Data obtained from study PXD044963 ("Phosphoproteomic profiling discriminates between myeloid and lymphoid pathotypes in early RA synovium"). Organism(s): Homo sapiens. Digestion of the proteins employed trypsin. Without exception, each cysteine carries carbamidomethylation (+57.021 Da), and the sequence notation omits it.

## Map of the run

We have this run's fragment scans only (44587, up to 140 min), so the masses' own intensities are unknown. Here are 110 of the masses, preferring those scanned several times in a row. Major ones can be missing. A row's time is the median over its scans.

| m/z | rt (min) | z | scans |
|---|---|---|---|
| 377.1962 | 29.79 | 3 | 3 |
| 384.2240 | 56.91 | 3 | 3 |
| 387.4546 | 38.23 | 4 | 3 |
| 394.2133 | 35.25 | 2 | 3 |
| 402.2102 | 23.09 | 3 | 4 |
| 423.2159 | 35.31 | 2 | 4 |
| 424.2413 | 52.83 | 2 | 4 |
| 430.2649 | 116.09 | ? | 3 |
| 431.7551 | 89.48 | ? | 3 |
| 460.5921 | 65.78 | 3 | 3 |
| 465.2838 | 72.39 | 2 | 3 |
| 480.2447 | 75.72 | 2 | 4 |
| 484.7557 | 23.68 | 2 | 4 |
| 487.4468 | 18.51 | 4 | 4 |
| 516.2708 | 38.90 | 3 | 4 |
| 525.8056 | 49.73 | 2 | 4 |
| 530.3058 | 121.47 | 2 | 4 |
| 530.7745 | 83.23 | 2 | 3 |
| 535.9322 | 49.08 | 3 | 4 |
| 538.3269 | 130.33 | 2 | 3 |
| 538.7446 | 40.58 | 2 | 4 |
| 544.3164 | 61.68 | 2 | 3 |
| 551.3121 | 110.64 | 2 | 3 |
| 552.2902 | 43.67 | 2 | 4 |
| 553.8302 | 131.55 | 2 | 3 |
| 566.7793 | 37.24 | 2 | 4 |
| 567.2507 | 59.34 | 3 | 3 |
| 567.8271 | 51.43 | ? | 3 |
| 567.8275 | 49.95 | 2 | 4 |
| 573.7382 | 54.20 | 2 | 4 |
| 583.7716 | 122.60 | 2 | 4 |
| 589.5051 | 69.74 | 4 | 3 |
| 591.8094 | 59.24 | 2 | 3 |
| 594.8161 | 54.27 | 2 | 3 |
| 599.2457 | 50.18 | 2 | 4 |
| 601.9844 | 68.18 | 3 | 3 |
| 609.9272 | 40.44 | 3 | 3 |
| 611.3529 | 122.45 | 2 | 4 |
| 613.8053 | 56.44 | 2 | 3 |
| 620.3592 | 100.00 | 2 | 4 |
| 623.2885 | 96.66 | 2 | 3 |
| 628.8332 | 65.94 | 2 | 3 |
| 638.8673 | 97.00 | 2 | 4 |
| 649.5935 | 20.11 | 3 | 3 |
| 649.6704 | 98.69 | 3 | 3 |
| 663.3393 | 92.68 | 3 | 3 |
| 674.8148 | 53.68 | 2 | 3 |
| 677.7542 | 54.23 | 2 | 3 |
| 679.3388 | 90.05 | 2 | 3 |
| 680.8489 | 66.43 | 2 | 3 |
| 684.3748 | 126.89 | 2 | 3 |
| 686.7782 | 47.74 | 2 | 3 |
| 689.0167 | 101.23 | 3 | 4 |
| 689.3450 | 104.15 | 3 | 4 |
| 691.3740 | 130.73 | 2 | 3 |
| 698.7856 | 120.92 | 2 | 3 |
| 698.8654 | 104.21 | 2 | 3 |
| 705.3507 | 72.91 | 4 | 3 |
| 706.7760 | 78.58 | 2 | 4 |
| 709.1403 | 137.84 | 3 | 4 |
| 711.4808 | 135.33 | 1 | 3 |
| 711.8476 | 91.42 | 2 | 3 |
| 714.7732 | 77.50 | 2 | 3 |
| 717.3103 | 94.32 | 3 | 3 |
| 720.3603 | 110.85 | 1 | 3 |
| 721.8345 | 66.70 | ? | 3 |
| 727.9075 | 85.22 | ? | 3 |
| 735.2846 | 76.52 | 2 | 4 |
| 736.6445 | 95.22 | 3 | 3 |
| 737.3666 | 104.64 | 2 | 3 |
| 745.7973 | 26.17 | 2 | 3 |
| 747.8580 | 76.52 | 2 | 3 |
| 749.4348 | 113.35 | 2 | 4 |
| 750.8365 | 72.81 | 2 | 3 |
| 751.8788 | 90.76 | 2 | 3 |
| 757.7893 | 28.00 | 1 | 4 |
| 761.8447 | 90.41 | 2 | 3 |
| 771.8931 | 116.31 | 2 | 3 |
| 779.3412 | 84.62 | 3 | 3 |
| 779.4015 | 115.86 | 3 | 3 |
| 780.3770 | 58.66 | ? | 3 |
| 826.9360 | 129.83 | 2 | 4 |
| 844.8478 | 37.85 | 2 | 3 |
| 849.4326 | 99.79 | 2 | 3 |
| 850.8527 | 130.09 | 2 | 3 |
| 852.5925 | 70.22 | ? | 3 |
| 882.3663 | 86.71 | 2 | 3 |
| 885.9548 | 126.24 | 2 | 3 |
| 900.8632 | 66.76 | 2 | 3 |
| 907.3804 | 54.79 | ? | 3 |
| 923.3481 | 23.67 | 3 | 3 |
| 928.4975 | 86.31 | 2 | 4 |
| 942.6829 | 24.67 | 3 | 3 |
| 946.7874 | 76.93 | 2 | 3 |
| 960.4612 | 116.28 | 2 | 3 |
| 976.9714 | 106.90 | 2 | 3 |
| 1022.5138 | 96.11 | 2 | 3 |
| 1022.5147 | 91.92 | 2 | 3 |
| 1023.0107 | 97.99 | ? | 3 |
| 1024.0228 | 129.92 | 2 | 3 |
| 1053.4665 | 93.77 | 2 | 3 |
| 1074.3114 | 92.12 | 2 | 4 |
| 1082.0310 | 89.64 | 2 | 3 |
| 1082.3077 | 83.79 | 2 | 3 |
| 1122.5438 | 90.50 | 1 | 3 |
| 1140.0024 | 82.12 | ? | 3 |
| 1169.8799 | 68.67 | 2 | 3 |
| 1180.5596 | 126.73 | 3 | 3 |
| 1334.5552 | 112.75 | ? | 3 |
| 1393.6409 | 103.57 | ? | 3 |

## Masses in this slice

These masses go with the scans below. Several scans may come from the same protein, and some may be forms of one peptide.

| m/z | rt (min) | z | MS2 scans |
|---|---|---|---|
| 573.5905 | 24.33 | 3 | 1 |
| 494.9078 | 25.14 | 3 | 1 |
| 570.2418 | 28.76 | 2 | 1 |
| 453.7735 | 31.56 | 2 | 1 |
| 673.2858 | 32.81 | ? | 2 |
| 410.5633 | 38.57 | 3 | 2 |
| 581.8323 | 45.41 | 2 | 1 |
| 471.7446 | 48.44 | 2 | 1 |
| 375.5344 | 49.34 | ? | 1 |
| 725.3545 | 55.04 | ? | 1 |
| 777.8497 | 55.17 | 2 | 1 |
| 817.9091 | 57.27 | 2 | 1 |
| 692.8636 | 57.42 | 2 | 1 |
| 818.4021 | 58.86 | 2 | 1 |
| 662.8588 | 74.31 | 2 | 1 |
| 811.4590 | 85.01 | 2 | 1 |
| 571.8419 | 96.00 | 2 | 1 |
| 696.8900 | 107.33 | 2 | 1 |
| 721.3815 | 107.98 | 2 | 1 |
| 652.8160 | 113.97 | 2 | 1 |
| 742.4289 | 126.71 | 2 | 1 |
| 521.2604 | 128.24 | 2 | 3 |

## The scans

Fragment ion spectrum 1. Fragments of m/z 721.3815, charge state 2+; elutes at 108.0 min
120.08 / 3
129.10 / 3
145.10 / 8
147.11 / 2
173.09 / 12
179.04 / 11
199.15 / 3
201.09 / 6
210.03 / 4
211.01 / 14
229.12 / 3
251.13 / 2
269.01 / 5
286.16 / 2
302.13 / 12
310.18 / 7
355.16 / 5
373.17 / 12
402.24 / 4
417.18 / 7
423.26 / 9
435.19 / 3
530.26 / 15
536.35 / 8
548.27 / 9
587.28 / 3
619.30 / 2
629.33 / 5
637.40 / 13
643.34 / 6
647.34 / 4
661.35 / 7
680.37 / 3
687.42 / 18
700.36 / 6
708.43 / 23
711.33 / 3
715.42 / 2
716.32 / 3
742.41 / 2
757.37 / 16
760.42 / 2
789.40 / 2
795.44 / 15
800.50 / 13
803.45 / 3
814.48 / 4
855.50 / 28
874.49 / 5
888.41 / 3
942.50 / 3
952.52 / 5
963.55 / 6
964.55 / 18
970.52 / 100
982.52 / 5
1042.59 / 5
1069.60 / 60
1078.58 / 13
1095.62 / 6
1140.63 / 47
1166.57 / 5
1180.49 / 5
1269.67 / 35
Annotation: 147.11 is y1, 310.18 is y2, 423.26 is y3, 536.35 is y4, 637.40 is y5, 708.43 is y6, 855.50 is y7, 970.52 is y8, 1069.60 is y9, 1140.63 is y10, 1269.67 is y11, 173.09 is b2, 302.13 is b3, 373.17 is b4, 587.28 is b6, 129.10 is y1-H2O, 952.52 is y8-H2O, 355.16 is b4-H2O, 716.32 is b7-H2O, 888.41 is b9-H2O, 145.10 is a2, 201.09 is internal AE, 435.19 is internal N[Deamidated]FAT, 120.08 is imm F
Rank 1: TAEAVN[Deamidated]FATLLYK (99%)

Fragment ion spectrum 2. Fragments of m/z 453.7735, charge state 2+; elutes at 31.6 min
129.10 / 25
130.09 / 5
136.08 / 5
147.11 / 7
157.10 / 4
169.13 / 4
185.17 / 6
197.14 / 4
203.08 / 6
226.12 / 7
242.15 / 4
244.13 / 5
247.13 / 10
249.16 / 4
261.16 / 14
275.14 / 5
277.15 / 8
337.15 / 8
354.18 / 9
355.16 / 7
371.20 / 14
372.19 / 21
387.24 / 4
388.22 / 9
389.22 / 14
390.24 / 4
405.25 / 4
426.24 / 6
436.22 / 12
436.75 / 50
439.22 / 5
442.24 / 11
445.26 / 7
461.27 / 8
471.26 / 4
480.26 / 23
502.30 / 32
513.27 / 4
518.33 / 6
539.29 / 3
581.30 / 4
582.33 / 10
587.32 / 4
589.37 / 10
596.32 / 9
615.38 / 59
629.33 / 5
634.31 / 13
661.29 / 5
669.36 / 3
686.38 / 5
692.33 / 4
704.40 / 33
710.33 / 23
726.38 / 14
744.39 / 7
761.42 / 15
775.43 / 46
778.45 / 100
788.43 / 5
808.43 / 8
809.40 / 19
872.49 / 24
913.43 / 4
Annotation: 147.11 is y1, 261.16 is y2, 389.22 is y3, 502.30 is y4, 615.38 is y5, 778.45 is y6, 405.25 is b3, 518.33 is b4, 129.10 is y1-H2O, 130.09 is y1-NH3, 244.13 is y2-NH3, 371.20 is y3-H2O, 372.19 is y3-NH3, 761.42 is y6-NH3, 275.14 is b2-NH3, 387.24 is b3-H2O, 388.22 is b3-NH3, 445.26 is parent-NH3++, 390.24 is internal YLL, 136.08 is imm Y
Rank 1: KYLLQNK (99%)

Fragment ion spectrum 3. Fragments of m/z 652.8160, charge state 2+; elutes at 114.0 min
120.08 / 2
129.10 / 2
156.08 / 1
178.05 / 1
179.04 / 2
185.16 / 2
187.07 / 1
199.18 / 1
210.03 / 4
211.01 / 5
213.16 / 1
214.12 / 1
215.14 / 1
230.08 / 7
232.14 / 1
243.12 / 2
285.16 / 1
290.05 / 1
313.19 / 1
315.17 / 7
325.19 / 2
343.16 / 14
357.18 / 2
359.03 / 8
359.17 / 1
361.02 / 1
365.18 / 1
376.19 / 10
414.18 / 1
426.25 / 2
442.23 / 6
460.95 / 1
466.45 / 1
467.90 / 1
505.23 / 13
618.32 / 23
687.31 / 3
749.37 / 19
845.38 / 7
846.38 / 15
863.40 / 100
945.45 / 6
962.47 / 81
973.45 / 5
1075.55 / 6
Annotation: 232.14 is y2, 376.19 is y4, 505.23 is y5, 618.32 is y6, 749.37 is y7, 863.40 is y8, 962.47 is y9, 1075.55 is y10, 230.08 is b2, 343.16 is b3, 442.23 is b4, 687.31 is b6, 359.17 is y4-NH3, 846.38 is y8-NH3, 945.45 is y9-NH3, 315.17 is a3, 185.16 is internal IV-CO, 187.07 is internal EG, 213.16 is internal IV, 214.12 is internal VN
Rank 1: [Carbamyl]-GEIVNMLEGSGR (85%)

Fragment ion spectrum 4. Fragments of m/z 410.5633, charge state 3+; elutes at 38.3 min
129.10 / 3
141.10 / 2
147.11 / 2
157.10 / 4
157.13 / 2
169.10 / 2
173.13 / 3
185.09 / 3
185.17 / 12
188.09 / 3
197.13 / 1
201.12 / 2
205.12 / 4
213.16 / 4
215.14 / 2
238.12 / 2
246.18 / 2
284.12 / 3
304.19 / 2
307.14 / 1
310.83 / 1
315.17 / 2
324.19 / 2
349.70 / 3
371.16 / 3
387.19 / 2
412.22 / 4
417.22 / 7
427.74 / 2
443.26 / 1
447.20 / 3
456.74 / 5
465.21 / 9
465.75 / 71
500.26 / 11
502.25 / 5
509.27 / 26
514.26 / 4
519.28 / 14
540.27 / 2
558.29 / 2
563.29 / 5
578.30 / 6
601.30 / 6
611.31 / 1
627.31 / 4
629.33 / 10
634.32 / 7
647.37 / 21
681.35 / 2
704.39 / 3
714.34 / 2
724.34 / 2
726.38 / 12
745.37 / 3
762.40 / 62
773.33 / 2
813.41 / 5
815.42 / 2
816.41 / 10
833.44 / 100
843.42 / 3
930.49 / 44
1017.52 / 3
Annotation: no assignments
Rank 1: no peptide assigned

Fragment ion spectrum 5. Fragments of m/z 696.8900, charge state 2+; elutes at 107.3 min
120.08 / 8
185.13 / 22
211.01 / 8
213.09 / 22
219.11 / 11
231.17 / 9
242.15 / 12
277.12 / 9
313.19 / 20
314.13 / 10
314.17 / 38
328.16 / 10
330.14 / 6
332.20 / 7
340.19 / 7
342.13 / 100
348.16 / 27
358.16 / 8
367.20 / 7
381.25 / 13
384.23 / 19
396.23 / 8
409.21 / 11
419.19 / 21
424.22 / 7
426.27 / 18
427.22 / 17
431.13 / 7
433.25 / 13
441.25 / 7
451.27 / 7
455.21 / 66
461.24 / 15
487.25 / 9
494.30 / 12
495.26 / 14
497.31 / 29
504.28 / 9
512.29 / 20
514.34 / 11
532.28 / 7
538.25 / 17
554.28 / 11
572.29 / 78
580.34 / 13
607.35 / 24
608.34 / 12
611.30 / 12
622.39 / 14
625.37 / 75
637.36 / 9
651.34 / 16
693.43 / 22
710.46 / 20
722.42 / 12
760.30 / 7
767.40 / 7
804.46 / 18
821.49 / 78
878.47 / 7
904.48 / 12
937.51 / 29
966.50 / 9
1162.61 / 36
Annotation: 231.17 is y2, 572.29 is y5, 185.13 is b2, 426.27 is b4, 497.31 is b5, 625.37 is b6, 722.42 is b7, 821.49 is b8, 1162.61 is b11, 554.28 is y5-H2O, 878.47 is y8-H2O, 607.35 is b6-H2O, 608.34 is b6-NH3, 804.46 is b8-NH3, 313.19 is internal ALQ, 328.16 is internal QAQ, 342.13 is internal PDE, 358.16 is internal DEL, 384.23 is internal ALQA, 396.23 is internal AQPV, 409.21 is internal PVPD, 441.25 is internal LQAQ, 455.21 is internal PDEL, 538.25 is internal PVPDE
Rank 1: LALQAQPVPDELV (99%)

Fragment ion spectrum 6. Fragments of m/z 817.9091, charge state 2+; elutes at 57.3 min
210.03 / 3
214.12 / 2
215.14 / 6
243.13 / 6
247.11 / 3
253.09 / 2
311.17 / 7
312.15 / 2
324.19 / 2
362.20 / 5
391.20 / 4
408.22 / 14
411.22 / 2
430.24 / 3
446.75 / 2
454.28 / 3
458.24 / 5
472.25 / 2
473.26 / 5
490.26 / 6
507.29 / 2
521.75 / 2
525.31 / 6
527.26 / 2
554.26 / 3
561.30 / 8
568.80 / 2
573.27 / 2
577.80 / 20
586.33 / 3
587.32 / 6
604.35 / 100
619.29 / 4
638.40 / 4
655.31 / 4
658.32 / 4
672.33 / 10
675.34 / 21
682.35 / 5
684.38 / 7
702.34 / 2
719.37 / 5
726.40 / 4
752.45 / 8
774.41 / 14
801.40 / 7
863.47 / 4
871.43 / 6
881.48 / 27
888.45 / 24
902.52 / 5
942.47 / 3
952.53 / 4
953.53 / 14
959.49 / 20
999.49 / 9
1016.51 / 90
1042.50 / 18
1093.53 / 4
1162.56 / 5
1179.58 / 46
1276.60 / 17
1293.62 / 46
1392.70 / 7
Annotation: 362.20 is y3, 490.26 is y4, 561.30 is y5, 675.34 is y6, 774.41 is y7, 888.45 is y8, 959.49 is y9, 1016.51 is y10, 1179.58 is y11, 1293.62 is y12, 1392.70 is y13, 243.13 is b2, 472.25 is y4-H2O, 871.43 is y8-NH3, 999.49 is y10-NH3, 1162.56 is y11-NH3, 1276.60 is y12-NH3, 324.19 is b3-H2O, 658.32 is b6-H2O, 942.47 is b9-H2O, 215.14 is a2, 214.12 is internal VN
Rank 1: ELVNYGANVNAQSQK (99%)

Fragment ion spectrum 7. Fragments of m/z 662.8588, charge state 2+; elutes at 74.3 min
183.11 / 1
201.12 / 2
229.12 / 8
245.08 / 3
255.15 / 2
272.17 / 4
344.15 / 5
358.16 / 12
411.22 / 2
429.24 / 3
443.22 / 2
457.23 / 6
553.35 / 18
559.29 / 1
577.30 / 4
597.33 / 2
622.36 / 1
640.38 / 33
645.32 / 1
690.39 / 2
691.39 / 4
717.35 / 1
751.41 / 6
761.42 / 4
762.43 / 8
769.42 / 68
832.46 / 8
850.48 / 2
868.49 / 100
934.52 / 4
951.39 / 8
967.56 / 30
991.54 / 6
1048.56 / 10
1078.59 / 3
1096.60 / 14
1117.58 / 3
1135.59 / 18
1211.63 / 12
Annotation: 272.17 is y2, 553.35 is y5, 640.38 is y6, 769.42 is y7, 868.49 is y8, 967.56 is y9, 1096.60 is y10, 1211.63 is y11, 229.12 is b2, 358.16 is b3, 457.23 is b4, 255.15 is y2-NH3, 622.36 is y6-H2O, 751.41 is y7-H2O, 850.48 is y8-H2O, 1078.59 is y10-H2O, 201.12 is a2, 429.24 is a4, 245.08 is internal DQ[Deamidated], 344.15 is internal DQ[Deamidated]V, 443.22 is internal DQ[Deamidated]VV
Rank 1: LDQ[Deamidated]VVESPAIPR (99%)

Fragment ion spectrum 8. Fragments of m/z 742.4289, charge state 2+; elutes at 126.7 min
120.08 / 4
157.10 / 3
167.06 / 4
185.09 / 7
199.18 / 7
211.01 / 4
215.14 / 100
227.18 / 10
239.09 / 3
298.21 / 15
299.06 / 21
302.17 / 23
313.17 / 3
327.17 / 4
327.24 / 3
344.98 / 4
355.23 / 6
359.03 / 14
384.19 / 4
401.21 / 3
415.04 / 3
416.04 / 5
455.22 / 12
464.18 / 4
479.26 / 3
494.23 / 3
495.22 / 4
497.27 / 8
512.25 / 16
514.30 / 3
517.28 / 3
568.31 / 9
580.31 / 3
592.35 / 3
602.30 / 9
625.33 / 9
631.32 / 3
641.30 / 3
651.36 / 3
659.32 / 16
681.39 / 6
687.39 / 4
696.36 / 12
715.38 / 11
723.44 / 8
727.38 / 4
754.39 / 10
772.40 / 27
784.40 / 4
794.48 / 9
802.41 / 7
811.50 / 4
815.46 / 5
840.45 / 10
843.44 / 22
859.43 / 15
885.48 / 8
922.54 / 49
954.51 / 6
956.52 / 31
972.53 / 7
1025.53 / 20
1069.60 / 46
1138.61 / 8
Annotation: 215.14 is y2, 302.17 is y3, 227.18 is b2, 298.21 is b3, 723.44 is b8, 794.48 is b9, 922.54 is b10, 1069.60 is b11, 199.18 is a2, 327.17 is internal PTGA, 355.23 is internal IALG, 455.22 is internal PTGAQ, 120.08 is imm F
Rank 1: IIALGPTGAQFLSPV (99%)

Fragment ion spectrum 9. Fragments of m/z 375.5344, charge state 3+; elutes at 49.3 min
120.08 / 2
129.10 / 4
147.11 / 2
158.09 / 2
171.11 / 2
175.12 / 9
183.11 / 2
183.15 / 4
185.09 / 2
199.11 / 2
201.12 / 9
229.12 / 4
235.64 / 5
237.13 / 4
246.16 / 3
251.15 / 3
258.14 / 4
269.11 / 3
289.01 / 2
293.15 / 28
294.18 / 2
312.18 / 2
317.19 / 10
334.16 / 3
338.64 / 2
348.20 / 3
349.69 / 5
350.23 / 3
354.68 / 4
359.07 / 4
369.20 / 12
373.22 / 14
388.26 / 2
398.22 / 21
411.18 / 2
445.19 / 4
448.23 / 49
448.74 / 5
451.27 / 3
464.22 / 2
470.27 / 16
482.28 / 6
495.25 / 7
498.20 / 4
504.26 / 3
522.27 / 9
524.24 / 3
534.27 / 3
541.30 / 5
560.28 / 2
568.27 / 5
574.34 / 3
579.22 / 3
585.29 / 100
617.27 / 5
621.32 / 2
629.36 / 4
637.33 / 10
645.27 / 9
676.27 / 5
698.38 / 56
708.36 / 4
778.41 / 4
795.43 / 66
Annotation: 175.12 is y1, 317.19 is y3, 448.23 is y4, 585.29 is y5, 293.15 is y5++, 698.38 is y6, 349.69 is y6++, 795.43 is y7, 398.22 is y7++, 448.74 is y8++, 229.12 is b2, 568.27 is y5-NH3, 778.41 is y7-NH3, 504.26 is y9-H2O++, 201.12 is a2, 171.11 is internal TP-CO, 199.11 is internal TP, 251.15 is internal LH, 269.11 is internal HM, 348.20 is internal PLH, 411.18 is internal HMAA, 621.32 is internal PLHMAA
Rank 1: VETPLHMAAR (99%)

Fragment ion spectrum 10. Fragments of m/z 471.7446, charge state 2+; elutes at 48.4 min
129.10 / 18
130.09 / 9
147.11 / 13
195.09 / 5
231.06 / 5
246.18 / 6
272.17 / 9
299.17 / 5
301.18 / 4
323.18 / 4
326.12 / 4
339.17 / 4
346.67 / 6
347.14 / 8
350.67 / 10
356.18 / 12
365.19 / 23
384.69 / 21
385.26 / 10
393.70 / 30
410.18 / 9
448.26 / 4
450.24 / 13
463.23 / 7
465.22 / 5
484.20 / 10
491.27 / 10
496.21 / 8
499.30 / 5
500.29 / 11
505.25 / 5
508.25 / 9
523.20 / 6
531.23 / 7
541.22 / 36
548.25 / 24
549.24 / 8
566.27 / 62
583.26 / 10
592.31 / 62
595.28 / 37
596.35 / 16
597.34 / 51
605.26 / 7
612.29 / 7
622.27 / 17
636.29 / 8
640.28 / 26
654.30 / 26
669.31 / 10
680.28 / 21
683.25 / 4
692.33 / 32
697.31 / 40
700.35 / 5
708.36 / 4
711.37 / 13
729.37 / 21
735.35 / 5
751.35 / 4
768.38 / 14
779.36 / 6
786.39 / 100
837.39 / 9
Annotation: 147.11 is y1, 246.18 is y2, 491.27 is y4, 592.31 is y5, 729.37 is y6, 365.19 is y6++, 786.39 is y7, 393.70 is y7++, 566.27 is b5, 697.31 is b6, 130.09 is y1-NH3, 356.18 is y6-H2O++, 768.38 is y7-H2O, 384.69 is y7-H2O++, 548.25 is b5-H2O, 549.24 is b5-NH3, 680.28 is b6-NH3, 129.10 is a1, 323.18 is a3, 669.31 is a6, 463.23 is parent-NH3++, 195.09 is internal GH, 347.14 is internal TNM, 410.18 is internal GHTN, 484.20 is internal HTNM
Rank 1: [Carbamyl]-IGHTNMVK (85%)

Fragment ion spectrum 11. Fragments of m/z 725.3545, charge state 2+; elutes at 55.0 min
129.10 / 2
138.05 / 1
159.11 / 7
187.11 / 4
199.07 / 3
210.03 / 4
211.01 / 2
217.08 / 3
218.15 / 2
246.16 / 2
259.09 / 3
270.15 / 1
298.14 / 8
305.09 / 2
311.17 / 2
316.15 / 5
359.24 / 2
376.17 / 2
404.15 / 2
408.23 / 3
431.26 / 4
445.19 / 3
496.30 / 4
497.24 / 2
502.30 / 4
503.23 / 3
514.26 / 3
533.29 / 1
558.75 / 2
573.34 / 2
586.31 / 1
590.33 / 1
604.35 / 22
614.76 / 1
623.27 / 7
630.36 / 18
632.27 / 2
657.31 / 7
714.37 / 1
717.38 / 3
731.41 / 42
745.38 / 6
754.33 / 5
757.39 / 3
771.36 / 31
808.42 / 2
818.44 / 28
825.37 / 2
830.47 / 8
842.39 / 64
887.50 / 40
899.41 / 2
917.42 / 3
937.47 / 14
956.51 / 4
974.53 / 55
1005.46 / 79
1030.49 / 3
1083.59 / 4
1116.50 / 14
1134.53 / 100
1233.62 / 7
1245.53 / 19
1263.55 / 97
Annotation: 218.15 is y2, 431.26 is y4, 502.30 is y5, 573.34 is y6, 630.36 is y7, 731.41 is y8, 830.47 is y9, 887.50 is y10, 974.53 is y11, 1233.62 is y13, 217.08 is b2, 316.15 is b3, 129.10 is y1-H2O, 714.37 is y8-NH3, 199.07 is b2-H2O, 298.14 is b3-H2O, 305.09 is internal CSG
Rank 1: DTVCSGVTGAANVAK (99%)

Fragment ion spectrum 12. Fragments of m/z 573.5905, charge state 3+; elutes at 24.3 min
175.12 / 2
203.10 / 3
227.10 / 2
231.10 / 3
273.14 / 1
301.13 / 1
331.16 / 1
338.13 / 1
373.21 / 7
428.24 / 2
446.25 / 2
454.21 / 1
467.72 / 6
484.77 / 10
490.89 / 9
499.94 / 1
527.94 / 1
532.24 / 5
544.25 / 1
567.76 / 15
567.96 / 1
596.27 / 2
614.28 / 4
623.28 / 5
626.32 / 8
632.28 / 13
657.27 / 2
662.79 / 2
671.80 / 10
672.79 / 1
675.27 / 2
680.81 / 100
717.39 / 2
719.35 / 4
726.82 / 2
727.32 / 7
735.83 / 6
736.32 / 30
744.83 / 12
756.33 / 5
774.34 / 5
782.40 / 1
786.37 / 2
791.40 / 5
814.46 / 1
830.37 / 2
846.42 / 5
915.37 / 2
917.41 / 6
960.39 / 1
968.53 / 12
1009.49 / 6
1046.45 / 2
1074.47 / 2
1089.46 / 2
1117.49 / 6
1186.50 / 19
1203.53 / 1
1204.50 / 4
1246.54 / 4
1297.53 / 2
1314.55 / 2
Annotation: 175.12 is y1, 446.25 is y3, 467.72 is y8++, 532.24 is y9++, 567.76 is y10++, 632.28 is y11++, 680.81 is y12++, 454.21 is y12+++, 744.83 is y13++, 231.10 is b2, 428.24 is y3-H2O, 544.25 is y4-NH3, 830.37 is y7-NH3, 917.41 is y8-NH3, 1046.45 is y9-NH3, 1117.49 is y10-NH3, 1246.54 is y11-NH3, 623.28 is y11-H2O++, 671.80 is y12-H2O++, 735.83 is y13-H2O++, 736.32 is y13-NH3++, 203.10 is a2, 331.16 is a3, 227.10 is internal PE
Rank 1: TEQPEAESSQADRDR (99%)

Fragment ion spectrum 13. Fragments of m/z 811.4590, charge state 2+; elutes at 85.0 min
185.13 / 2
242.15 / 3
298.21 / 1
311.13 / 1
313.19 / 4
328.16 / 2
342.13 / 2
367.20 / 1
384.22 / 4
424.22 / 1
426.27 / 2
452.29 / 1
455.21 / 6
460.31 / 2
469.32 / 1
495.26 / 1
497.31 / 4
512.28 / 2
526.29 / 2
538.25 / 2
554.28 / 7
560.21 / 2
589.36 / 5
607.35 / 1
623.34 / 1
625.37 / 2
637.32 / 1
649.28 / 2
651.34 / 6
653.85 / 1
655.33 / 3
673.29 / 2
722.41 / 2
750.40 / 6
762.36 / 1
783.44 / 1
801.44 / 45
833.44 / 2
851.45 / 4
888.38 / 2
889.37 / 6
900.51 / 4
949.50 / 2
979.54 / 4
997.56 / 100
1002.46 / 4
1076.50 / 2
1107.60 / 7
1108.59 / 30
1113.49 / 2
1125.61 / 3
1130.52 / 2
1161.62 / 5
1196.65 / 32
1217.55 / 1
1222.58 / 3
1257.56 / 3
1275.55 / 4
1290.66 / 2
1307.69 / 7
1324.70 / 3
Relative to scan 5, the neutral mass is about 229.14 Da heavier. Shared peaks include that scan's b2, b4, b5 and b6. Shifted by that mass: scan 5's y2 to 460.31 (y4 here), y5 to 801.44 (y7 here).
Annotation: 460.31 is y4, 589.36 is y5, 801.44 is y7, 900.51 is y8, 997.56 is y9, 1125.61 is y10, 1196.65 is y11, 185.13 is b2, 298.21 is b3, 426.27 is b4, 497.31 is b5, 625.37 is b6, 979.54 is y9-H2O, 1107.60 is y10-H2O, 1108.59 is y10-NH3, 1307.69 is y12-NH3, 653.85 is y12-H2O++, 242.15 is internal LQ, 313.19 is internal ALQ, 328.16 is internal QAQ, 342.13 is internal PDE, 384.22 is internal ALQA, 455.21 is internal PDEL, 538.25 is internal PVPDE, 554.28 is internal PDELV, 651.34 is internal PVPDEL, 655.33 is internal PDELVT
Rank 1: LALQAQPVPDELVTK (99%)

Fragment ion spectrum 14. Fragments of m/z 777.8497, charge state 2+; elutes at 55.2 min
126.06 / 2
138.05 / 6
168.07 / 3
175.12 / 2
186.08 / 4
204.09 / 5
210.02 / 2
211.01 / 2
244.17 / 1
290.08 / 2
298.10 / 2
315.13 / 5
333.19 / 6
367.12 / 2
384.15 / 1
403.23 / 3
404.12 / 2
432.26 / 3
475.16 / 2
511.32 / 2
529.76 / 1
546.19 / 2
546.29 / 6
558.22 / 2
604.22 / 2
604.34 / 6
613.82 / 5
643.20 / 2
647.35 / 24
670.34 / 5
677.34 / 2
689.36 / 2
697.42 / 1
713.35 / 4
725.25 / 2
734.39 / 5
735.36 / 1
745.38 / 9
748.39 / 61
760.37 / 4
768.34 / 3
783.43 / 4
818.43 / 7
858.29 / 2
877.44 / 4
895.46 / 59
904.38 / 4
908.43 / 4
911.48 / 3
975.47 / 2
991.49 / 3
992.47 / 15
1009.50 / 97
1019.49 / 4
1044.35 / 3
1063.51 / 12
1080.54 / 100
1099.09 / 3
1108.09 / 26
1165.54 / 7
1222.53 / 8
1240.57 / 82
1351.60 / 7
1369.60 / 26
Annotation: 175.12 is y1, 333.19 is y3, 432.26 is y4, 647.35 is y6, 748.39 is y7, 895.46 is y8, 1009.50 is y9, 1080.54 is y10, 1240.57 is y11, 1369.60 is y12, 315.13 is b3, 475.16 is b4, 546.19 is b5, 877.44 is y8-H2O, 991.49 is y9-H2O, 992.47 is y9-NH3, 1063.51 is y10-NH3, 1351.60 is y12-H2O, 298.10 is b3-NH3, 290.08 is internal EC
Rank 1: ANECANFTTNVSAR (99%)

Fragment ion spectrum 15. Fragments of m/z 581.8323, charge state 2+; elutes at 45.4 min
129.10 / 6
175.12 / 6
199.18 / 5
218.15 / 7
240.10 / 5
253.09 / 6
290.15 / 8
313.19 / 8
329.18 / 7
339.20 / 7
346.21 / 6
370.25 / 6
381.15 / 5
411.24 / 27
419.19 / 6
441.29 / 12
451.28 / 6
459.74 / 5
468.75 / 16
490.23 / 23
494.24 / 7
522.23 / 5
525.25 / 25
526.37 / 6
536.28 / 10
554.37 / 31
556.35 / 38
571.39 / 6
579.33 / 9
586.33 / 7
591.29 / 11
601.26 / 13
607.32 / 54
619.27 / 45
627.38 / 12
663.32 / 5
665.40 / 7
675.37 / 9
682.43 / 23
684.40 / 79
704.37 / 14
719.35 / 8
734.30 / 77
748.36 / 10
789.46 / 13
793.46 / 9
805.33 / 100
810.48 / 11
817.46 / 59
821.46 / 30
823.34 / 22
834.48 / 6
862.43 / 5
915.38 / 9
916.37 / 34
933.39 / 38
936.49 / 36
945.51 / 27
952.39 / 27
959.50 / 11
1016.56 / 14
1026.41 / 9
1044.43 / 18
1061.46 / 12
Annotation: 218.15 is y2, 346.21 is y3, 556.35 is y5, 627.38 is y6, 684.40 is y7, 821.46 is y8, 411.24 is y8++, 936.49 is y9, 468.75 is y9++, 536.28 is b5, 607.32 is b6, 704.37 is b7, 817.46 is b8, 945.51 is b9, 1016.56 is b10, 129.10 is y1-H2O, 329.18 is y3-NH3, 459.74 is y9-H2O++, 199.18 is a2, 579.33 is a6, 789.46 is a8, 313.19 is internal IQA, 339.20 is internal PIQ, 381.15 is internal DHGA
Rank 1: LLDHGAPIQAK (99%)

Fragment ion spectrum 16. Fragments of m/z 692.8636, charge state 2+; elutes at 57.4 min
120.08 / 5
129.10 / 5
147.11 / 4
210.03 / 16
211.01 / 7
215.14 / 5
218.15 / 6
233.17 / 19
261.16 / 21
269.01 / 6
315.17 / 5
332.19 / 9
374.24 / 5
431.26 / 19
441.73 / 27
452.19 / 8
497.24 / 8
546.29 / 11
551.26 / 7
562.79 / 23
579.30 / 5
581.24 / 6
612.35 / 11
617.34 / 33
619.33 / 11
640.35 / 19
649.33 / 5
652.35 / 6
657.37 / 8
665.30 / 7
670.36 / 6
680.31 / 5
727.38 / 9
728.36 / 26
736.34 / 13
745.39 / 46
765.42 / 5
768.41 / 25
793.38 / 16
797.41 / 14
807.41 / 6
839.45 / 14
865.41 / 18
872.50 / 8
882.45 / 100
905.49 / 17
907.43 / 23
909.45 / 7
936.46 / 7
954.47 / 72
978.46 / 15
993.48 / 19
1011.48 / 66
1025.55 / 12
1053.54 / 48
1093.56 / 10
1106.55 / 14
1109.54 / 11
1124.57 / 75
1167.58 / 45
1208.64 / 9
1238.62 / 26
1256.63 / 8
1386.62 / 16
Annotation: 147.11 is y1, 218.15 is y2, 332.19 is y3, 431.26 is y4, 546.29 is y5, 745.39 is y7, 882.45 is y8, 441.73 is y8++, 1011.48 is y9, 1124.57 is y10, 562.79 is y10++, 619.33 is y11++, 261.16 is b2, 374.24 is b3, 640.35 is b5, 768.41 is b6, 839.45 is b7, 954.47 is b8, 1053.54 is b9, 1167.58 is b10, 1238.62 is b11, 129.10 is y1-H2O, 315.17 is y3-NH3, 727.38 is y7-H2O, 728.36 is y7-NH3, 993.48 is y9-H2O, 497.24 is y9-H2O++, 1106.55 is y10-H2O, 936.46 is b8-H2O, 233.17 is a2, 612.35 is a5, 1025.55 is a9, 452.19 is internal HQAD, 120.08 is imm F
Rank 1: FLLQ[Deamidated]HQADVNAK (99%)

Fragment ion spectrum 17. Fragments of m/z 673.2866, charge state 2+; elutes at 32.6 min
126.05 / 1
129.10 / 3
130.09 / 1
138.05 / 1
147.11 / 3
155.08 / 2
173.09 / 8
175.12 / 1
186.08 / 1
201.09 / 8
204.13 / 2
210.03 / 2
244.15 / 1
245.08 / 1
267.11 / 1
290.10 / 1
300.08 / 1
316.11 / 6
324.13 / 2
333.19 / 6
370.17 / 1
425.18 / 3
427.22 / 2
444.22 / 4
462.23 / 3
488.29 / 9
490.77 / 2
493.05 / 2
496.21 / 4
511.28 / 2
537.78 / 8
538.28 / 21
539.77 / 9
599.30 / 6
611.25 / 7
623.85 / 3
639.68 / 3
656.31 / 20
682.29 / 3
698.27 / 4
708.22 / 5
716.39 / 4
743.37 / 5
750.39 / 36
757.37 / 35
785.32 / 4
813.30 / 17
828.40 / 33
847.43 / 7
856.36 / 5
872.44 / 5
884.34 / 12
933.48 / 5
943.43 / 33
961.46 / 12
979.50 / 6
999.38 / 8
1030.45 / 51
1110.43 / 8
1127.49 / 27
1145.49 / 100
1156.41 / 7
Annotation: 147.11 is y1, 333.19 is y2, 462.23 is y3, 599.30 is y4, 656.31 is y5, 757.37 is y6, 828.40 is y7, 943.43 is y8, 1030.45 is y9, 1145.49 is y10, 201.09 is b2, 316.11 is b3, 884.34 is b9, 129.10 is y1-H2O, 130.09 is y1-NH3, 444.22 is y3-H2O, 370.17 is y6-H2O++, 1127.49 is y10-H2O, 173.09 is a2, 245.08 is internal ED, 267.11 is internal HE, 324.13 is internal GHE, 425.18 is internal TGHE
Rank 1: AEDSDATGHEWK (99%)

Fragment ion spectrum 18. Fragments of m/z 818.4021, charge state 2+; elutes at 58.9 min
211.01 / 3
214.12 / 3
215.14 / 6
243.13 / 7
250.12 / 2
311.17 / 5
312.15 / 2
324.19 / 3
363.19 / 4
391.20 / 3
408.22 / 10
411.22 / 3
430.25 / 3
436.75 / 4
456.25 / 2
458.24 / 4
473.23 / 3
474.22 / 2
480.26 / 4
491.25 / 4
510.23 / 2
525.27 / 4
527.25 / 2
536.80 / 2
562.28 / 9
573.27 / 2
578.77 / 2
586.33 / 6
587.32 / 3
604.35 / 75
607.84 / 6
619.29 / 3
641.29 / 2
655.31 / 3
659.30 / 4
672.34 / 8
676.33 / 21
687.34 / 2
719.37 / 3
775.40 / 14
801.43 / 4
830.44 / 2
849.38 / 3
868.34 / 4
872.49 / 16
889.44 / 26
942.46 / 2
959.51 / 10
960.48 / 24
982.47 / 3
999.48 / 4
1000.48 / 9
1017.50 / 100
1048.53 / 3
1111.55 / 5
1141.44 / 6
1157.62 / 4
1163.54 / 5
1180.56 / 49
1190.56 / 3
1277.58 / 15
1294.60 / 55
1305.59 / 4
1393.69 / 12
Relative to scan 6, the neutral mass is about 0.99 Da heavier. Shared peaks include scan 6's b2. Moved by the same mass: scan 6's y3 to 363.19, y4 to 491.25, y5 to 562.28, y7 to 775.40, y8 to 889.44.
Annotation: 363.19 is y3, 491.25 is y4, 562.28 is y5, 775.40 is y7, 889.44 is y8, 1017.50 is y10, 1180.56 is y11, 1294.60 is y12, 243.13 is b2, 456.25 is b4, 676.33 is b6, 960.48 is b9, 473.23 is y4-H2O, 474.22 is y4-NH3, 999.48 is y10-H2O, 1000.48 is y10-NH3, 1163.54 is y11-NH3, 1277.58 is y12-NH3, 324.19 is b3-H2O, 659.30 is b6-NH3, 942.46 is b9-H2O, 215.14 is a2, 214.12 is internal VN
Rank 1: ELVNYGANVNAQSQ[Deamidated]K (95%)

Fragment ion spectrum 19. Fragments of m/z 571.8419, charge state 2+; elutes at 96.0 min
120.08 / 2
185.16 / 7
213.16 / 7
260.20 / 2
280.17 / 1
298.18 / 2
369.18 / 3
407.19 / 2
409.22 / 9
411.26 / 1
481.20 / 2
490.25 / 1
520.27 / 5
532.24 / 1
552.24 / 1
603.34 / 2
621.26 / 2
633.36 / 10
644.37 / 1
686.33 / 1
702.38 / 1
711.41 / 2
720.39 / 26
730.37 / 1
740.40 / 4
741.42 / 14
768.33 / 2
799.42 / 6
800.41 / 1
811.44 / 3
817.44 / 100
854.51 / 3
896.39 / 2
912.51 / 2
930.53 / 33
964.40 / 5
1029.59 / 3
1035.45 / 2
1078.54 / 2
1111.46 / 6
Annotation: 260.20 is y2, 490.25 is y4, 817.44 is y8, 409.22 is y8++, 930.53 is y9, 1029.59 is y10, 213.16 is b2, 799.42 is y8-H2O, 800.41 is y8-NH3, 912.51 is y9-H2O, 185.16 is a2
Rank 1: LVIAKAGDN[Deamidated]IK (60%)

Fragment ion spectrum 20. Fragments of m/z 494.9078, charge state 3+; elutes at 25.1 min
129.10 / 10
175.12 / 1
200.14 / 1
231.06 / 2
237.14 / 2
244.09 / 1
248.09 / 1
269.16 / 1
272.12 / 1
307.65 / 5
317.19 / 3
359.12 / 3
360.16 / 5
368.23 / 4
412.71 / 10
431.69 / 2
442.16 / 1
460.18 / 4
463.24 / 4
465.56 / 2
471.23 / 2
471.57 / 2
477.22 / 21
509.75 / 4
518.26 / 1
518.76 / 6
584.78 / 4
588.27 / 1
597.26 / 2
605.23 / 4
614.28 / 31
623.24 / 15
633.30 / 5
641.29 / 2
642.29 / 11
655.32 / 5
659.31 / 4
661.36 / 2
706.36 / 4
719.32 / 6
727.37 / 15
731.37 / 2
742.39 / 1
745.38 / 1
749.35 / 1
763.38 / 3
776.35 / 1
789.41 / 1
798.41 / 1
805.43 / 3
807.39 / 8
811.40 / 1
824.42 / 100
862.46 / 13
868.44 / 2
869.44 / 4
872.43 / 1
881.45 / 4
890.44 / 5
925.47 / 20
Annotation: 175.12 is y1, 317.19 is y3, 477.22 is y4, 614.28 is y5, 307.65 is y5++, 727.37 is y6, 824.42 is y7, 412.71 is y7++, 925.47 is y8, 463.24 is y8++, 584.78 is y10++, 642.29 is y11++, 471.23 is y12+++, 200.14 is b2, 869.44 is b8, 597.26 is y5-NH3, 807.39 is y7-NH3, 518.26 is y9-H2O++, 518.76 is y9-NH3++, 633.30 is y11-H2O++, 641.29 is b6-H2O, 231.06 is internal DD, 244.09 is internal DQ, 359.12 is internal DDQ, 471.57 is y12+++ M+1
Rank 1: AKDDQTPLHCAAR (99%)

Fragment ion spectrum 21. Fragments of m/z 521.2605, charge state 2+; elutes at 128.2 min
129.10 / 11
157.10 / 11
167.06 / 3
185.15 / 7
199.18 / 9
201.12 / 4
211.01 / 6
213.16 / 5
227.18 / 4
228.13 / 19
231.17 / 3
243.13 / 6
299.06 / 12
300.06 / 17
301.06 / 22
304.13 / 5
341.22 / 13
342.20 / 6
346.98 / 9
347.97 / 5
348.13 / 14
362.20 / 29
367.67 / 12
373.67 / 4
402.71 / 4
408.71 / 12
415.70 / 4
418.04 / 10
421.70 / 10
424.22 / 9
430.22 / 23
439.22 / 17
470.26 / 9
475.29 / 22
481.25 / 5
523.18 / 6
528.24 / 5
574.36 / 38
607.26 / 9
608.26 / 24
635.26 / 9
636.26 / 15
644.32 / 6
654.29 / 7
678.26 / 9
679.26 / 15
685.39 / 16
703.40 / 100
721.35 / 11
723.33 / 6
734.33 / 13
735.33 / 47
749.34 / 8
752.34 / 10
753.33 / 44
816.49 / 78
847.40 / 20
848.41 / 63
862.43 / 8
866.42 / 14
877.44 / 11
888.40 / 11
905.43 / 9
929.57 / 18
Annotation: no assignments
Rank 1: no reliable match

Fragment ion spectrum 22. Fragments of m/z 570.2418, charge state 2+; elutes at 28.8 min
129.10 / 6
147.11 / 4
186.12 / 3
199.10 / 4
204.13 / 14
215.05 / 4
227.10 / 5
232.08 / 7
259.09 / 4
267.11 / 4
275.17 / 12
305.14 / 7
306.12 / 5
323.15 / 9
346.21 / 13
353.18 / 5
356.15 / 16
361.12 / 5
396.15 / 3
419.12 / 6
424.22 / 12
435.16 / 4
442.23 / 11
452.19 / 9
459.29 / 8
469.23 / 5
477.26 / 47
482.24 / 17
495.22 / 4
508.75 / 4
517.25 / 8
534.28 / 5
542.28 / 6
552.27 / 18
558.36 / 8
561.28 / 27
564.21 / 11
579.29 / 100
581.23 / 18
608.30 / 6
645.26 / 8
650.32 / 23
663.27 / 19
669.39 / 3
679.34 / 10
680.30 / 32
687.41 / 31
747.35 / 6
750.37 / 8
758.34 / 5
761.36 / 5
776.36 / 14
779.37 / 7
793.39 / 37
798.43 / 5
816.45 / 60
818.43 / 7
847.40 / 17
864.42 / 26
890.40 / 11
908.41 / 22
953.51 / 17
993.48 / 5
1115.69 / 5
Annotation: 482.24 is y5, 579.29 is y6, 650.32 is y7, 779.37 is y8, 908.41 is y9, 232.08 is b2, 361.12 is b3, 561.28 is y6-H2O, 761.36 is y8-H2O, 890.40 is y9-H2O, 353.18 is internal APPS, 419.12 is internal CEE, 424.22 is internal PPSAA
Rank 1: ACEEAPPSAAH (99%)

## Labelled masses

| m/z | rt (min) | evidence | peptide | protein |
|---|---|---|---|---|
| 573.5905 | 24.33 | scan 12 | TEQPEAESSQADRDR | ANK1 |
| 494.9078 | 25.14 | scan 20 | AKDDQTPLHCAAR | ANK1 |
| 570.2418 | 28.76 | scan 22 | ACEEAPPSAAH | CILP |
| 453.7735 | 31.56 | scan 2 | KYLLQNK | ANK1 |
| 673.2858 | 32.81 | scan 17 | AEDSDATGHEWK | ANK1 |
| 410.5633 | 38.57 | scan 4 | unknown | - |
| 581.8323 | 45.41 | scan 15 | LLDHGAPIQAK | ANK1 |
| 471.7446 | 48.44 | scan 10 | [Carbamyl]-IGHTNMVK | ANK1 |
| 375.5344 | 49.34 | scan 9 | VETPLHMAAR | ANK1 |
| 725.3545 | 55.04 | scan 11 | DTVCSGVTGAANVAK | PLIN4 |
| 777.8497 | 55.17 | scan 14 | ANECANFTTNVSAR | ANK1 |
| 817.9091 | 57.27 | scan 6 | ELVNYGANVNAQSQK | ANK1 |
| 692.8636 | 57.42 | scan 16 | FLLQ[Deamidated]HQADVNAK | ANK1 |
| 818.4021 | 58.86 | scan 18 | ELVNYGANVNAQSQ[Deamidated]K | ANK1 |
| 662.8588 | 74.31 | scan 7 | LDQ[Deamidated]VVESPAIPR | ANK1 |
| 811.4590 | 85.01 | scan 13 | LALQAQPVPDELVTK | ANK1 |
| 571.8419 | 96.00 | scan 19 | LVIAKAGDN[Deamidated]IK (uncertain) | TTN, if the peptide is right |
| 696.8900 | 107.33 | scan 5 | LALQAQPVPDELV | ANK1 |
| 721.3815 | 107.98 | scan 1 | TAEAVN[Deamidated]FATLLYK | ANK1 |
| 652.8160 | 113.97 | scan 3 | [Carbamyl]-GEIVNMLEGSGR | ANK1 |
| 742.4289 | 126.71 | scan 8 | IIALGPTGAQFLSPV | ANK1 |
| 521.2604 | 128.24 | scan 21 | unknown | - |

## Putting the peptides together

- Scans 1, 2, 3, 5, 6, 7, 8, 9, 10, 12, 13, 14, 15, 16, 17, 18 and 20: 16 peptides of Ankyrin-1 (ANK1, P16157). These scans cover residues 96-110, 291-301, 437-446, 454-460, 467-487, 719-730, 850-861, 975-989, 1106-1120, 1197-1210, 1219-1231, 1477-1488, 1590-1601 and 1763-1777 of its 1881 residues.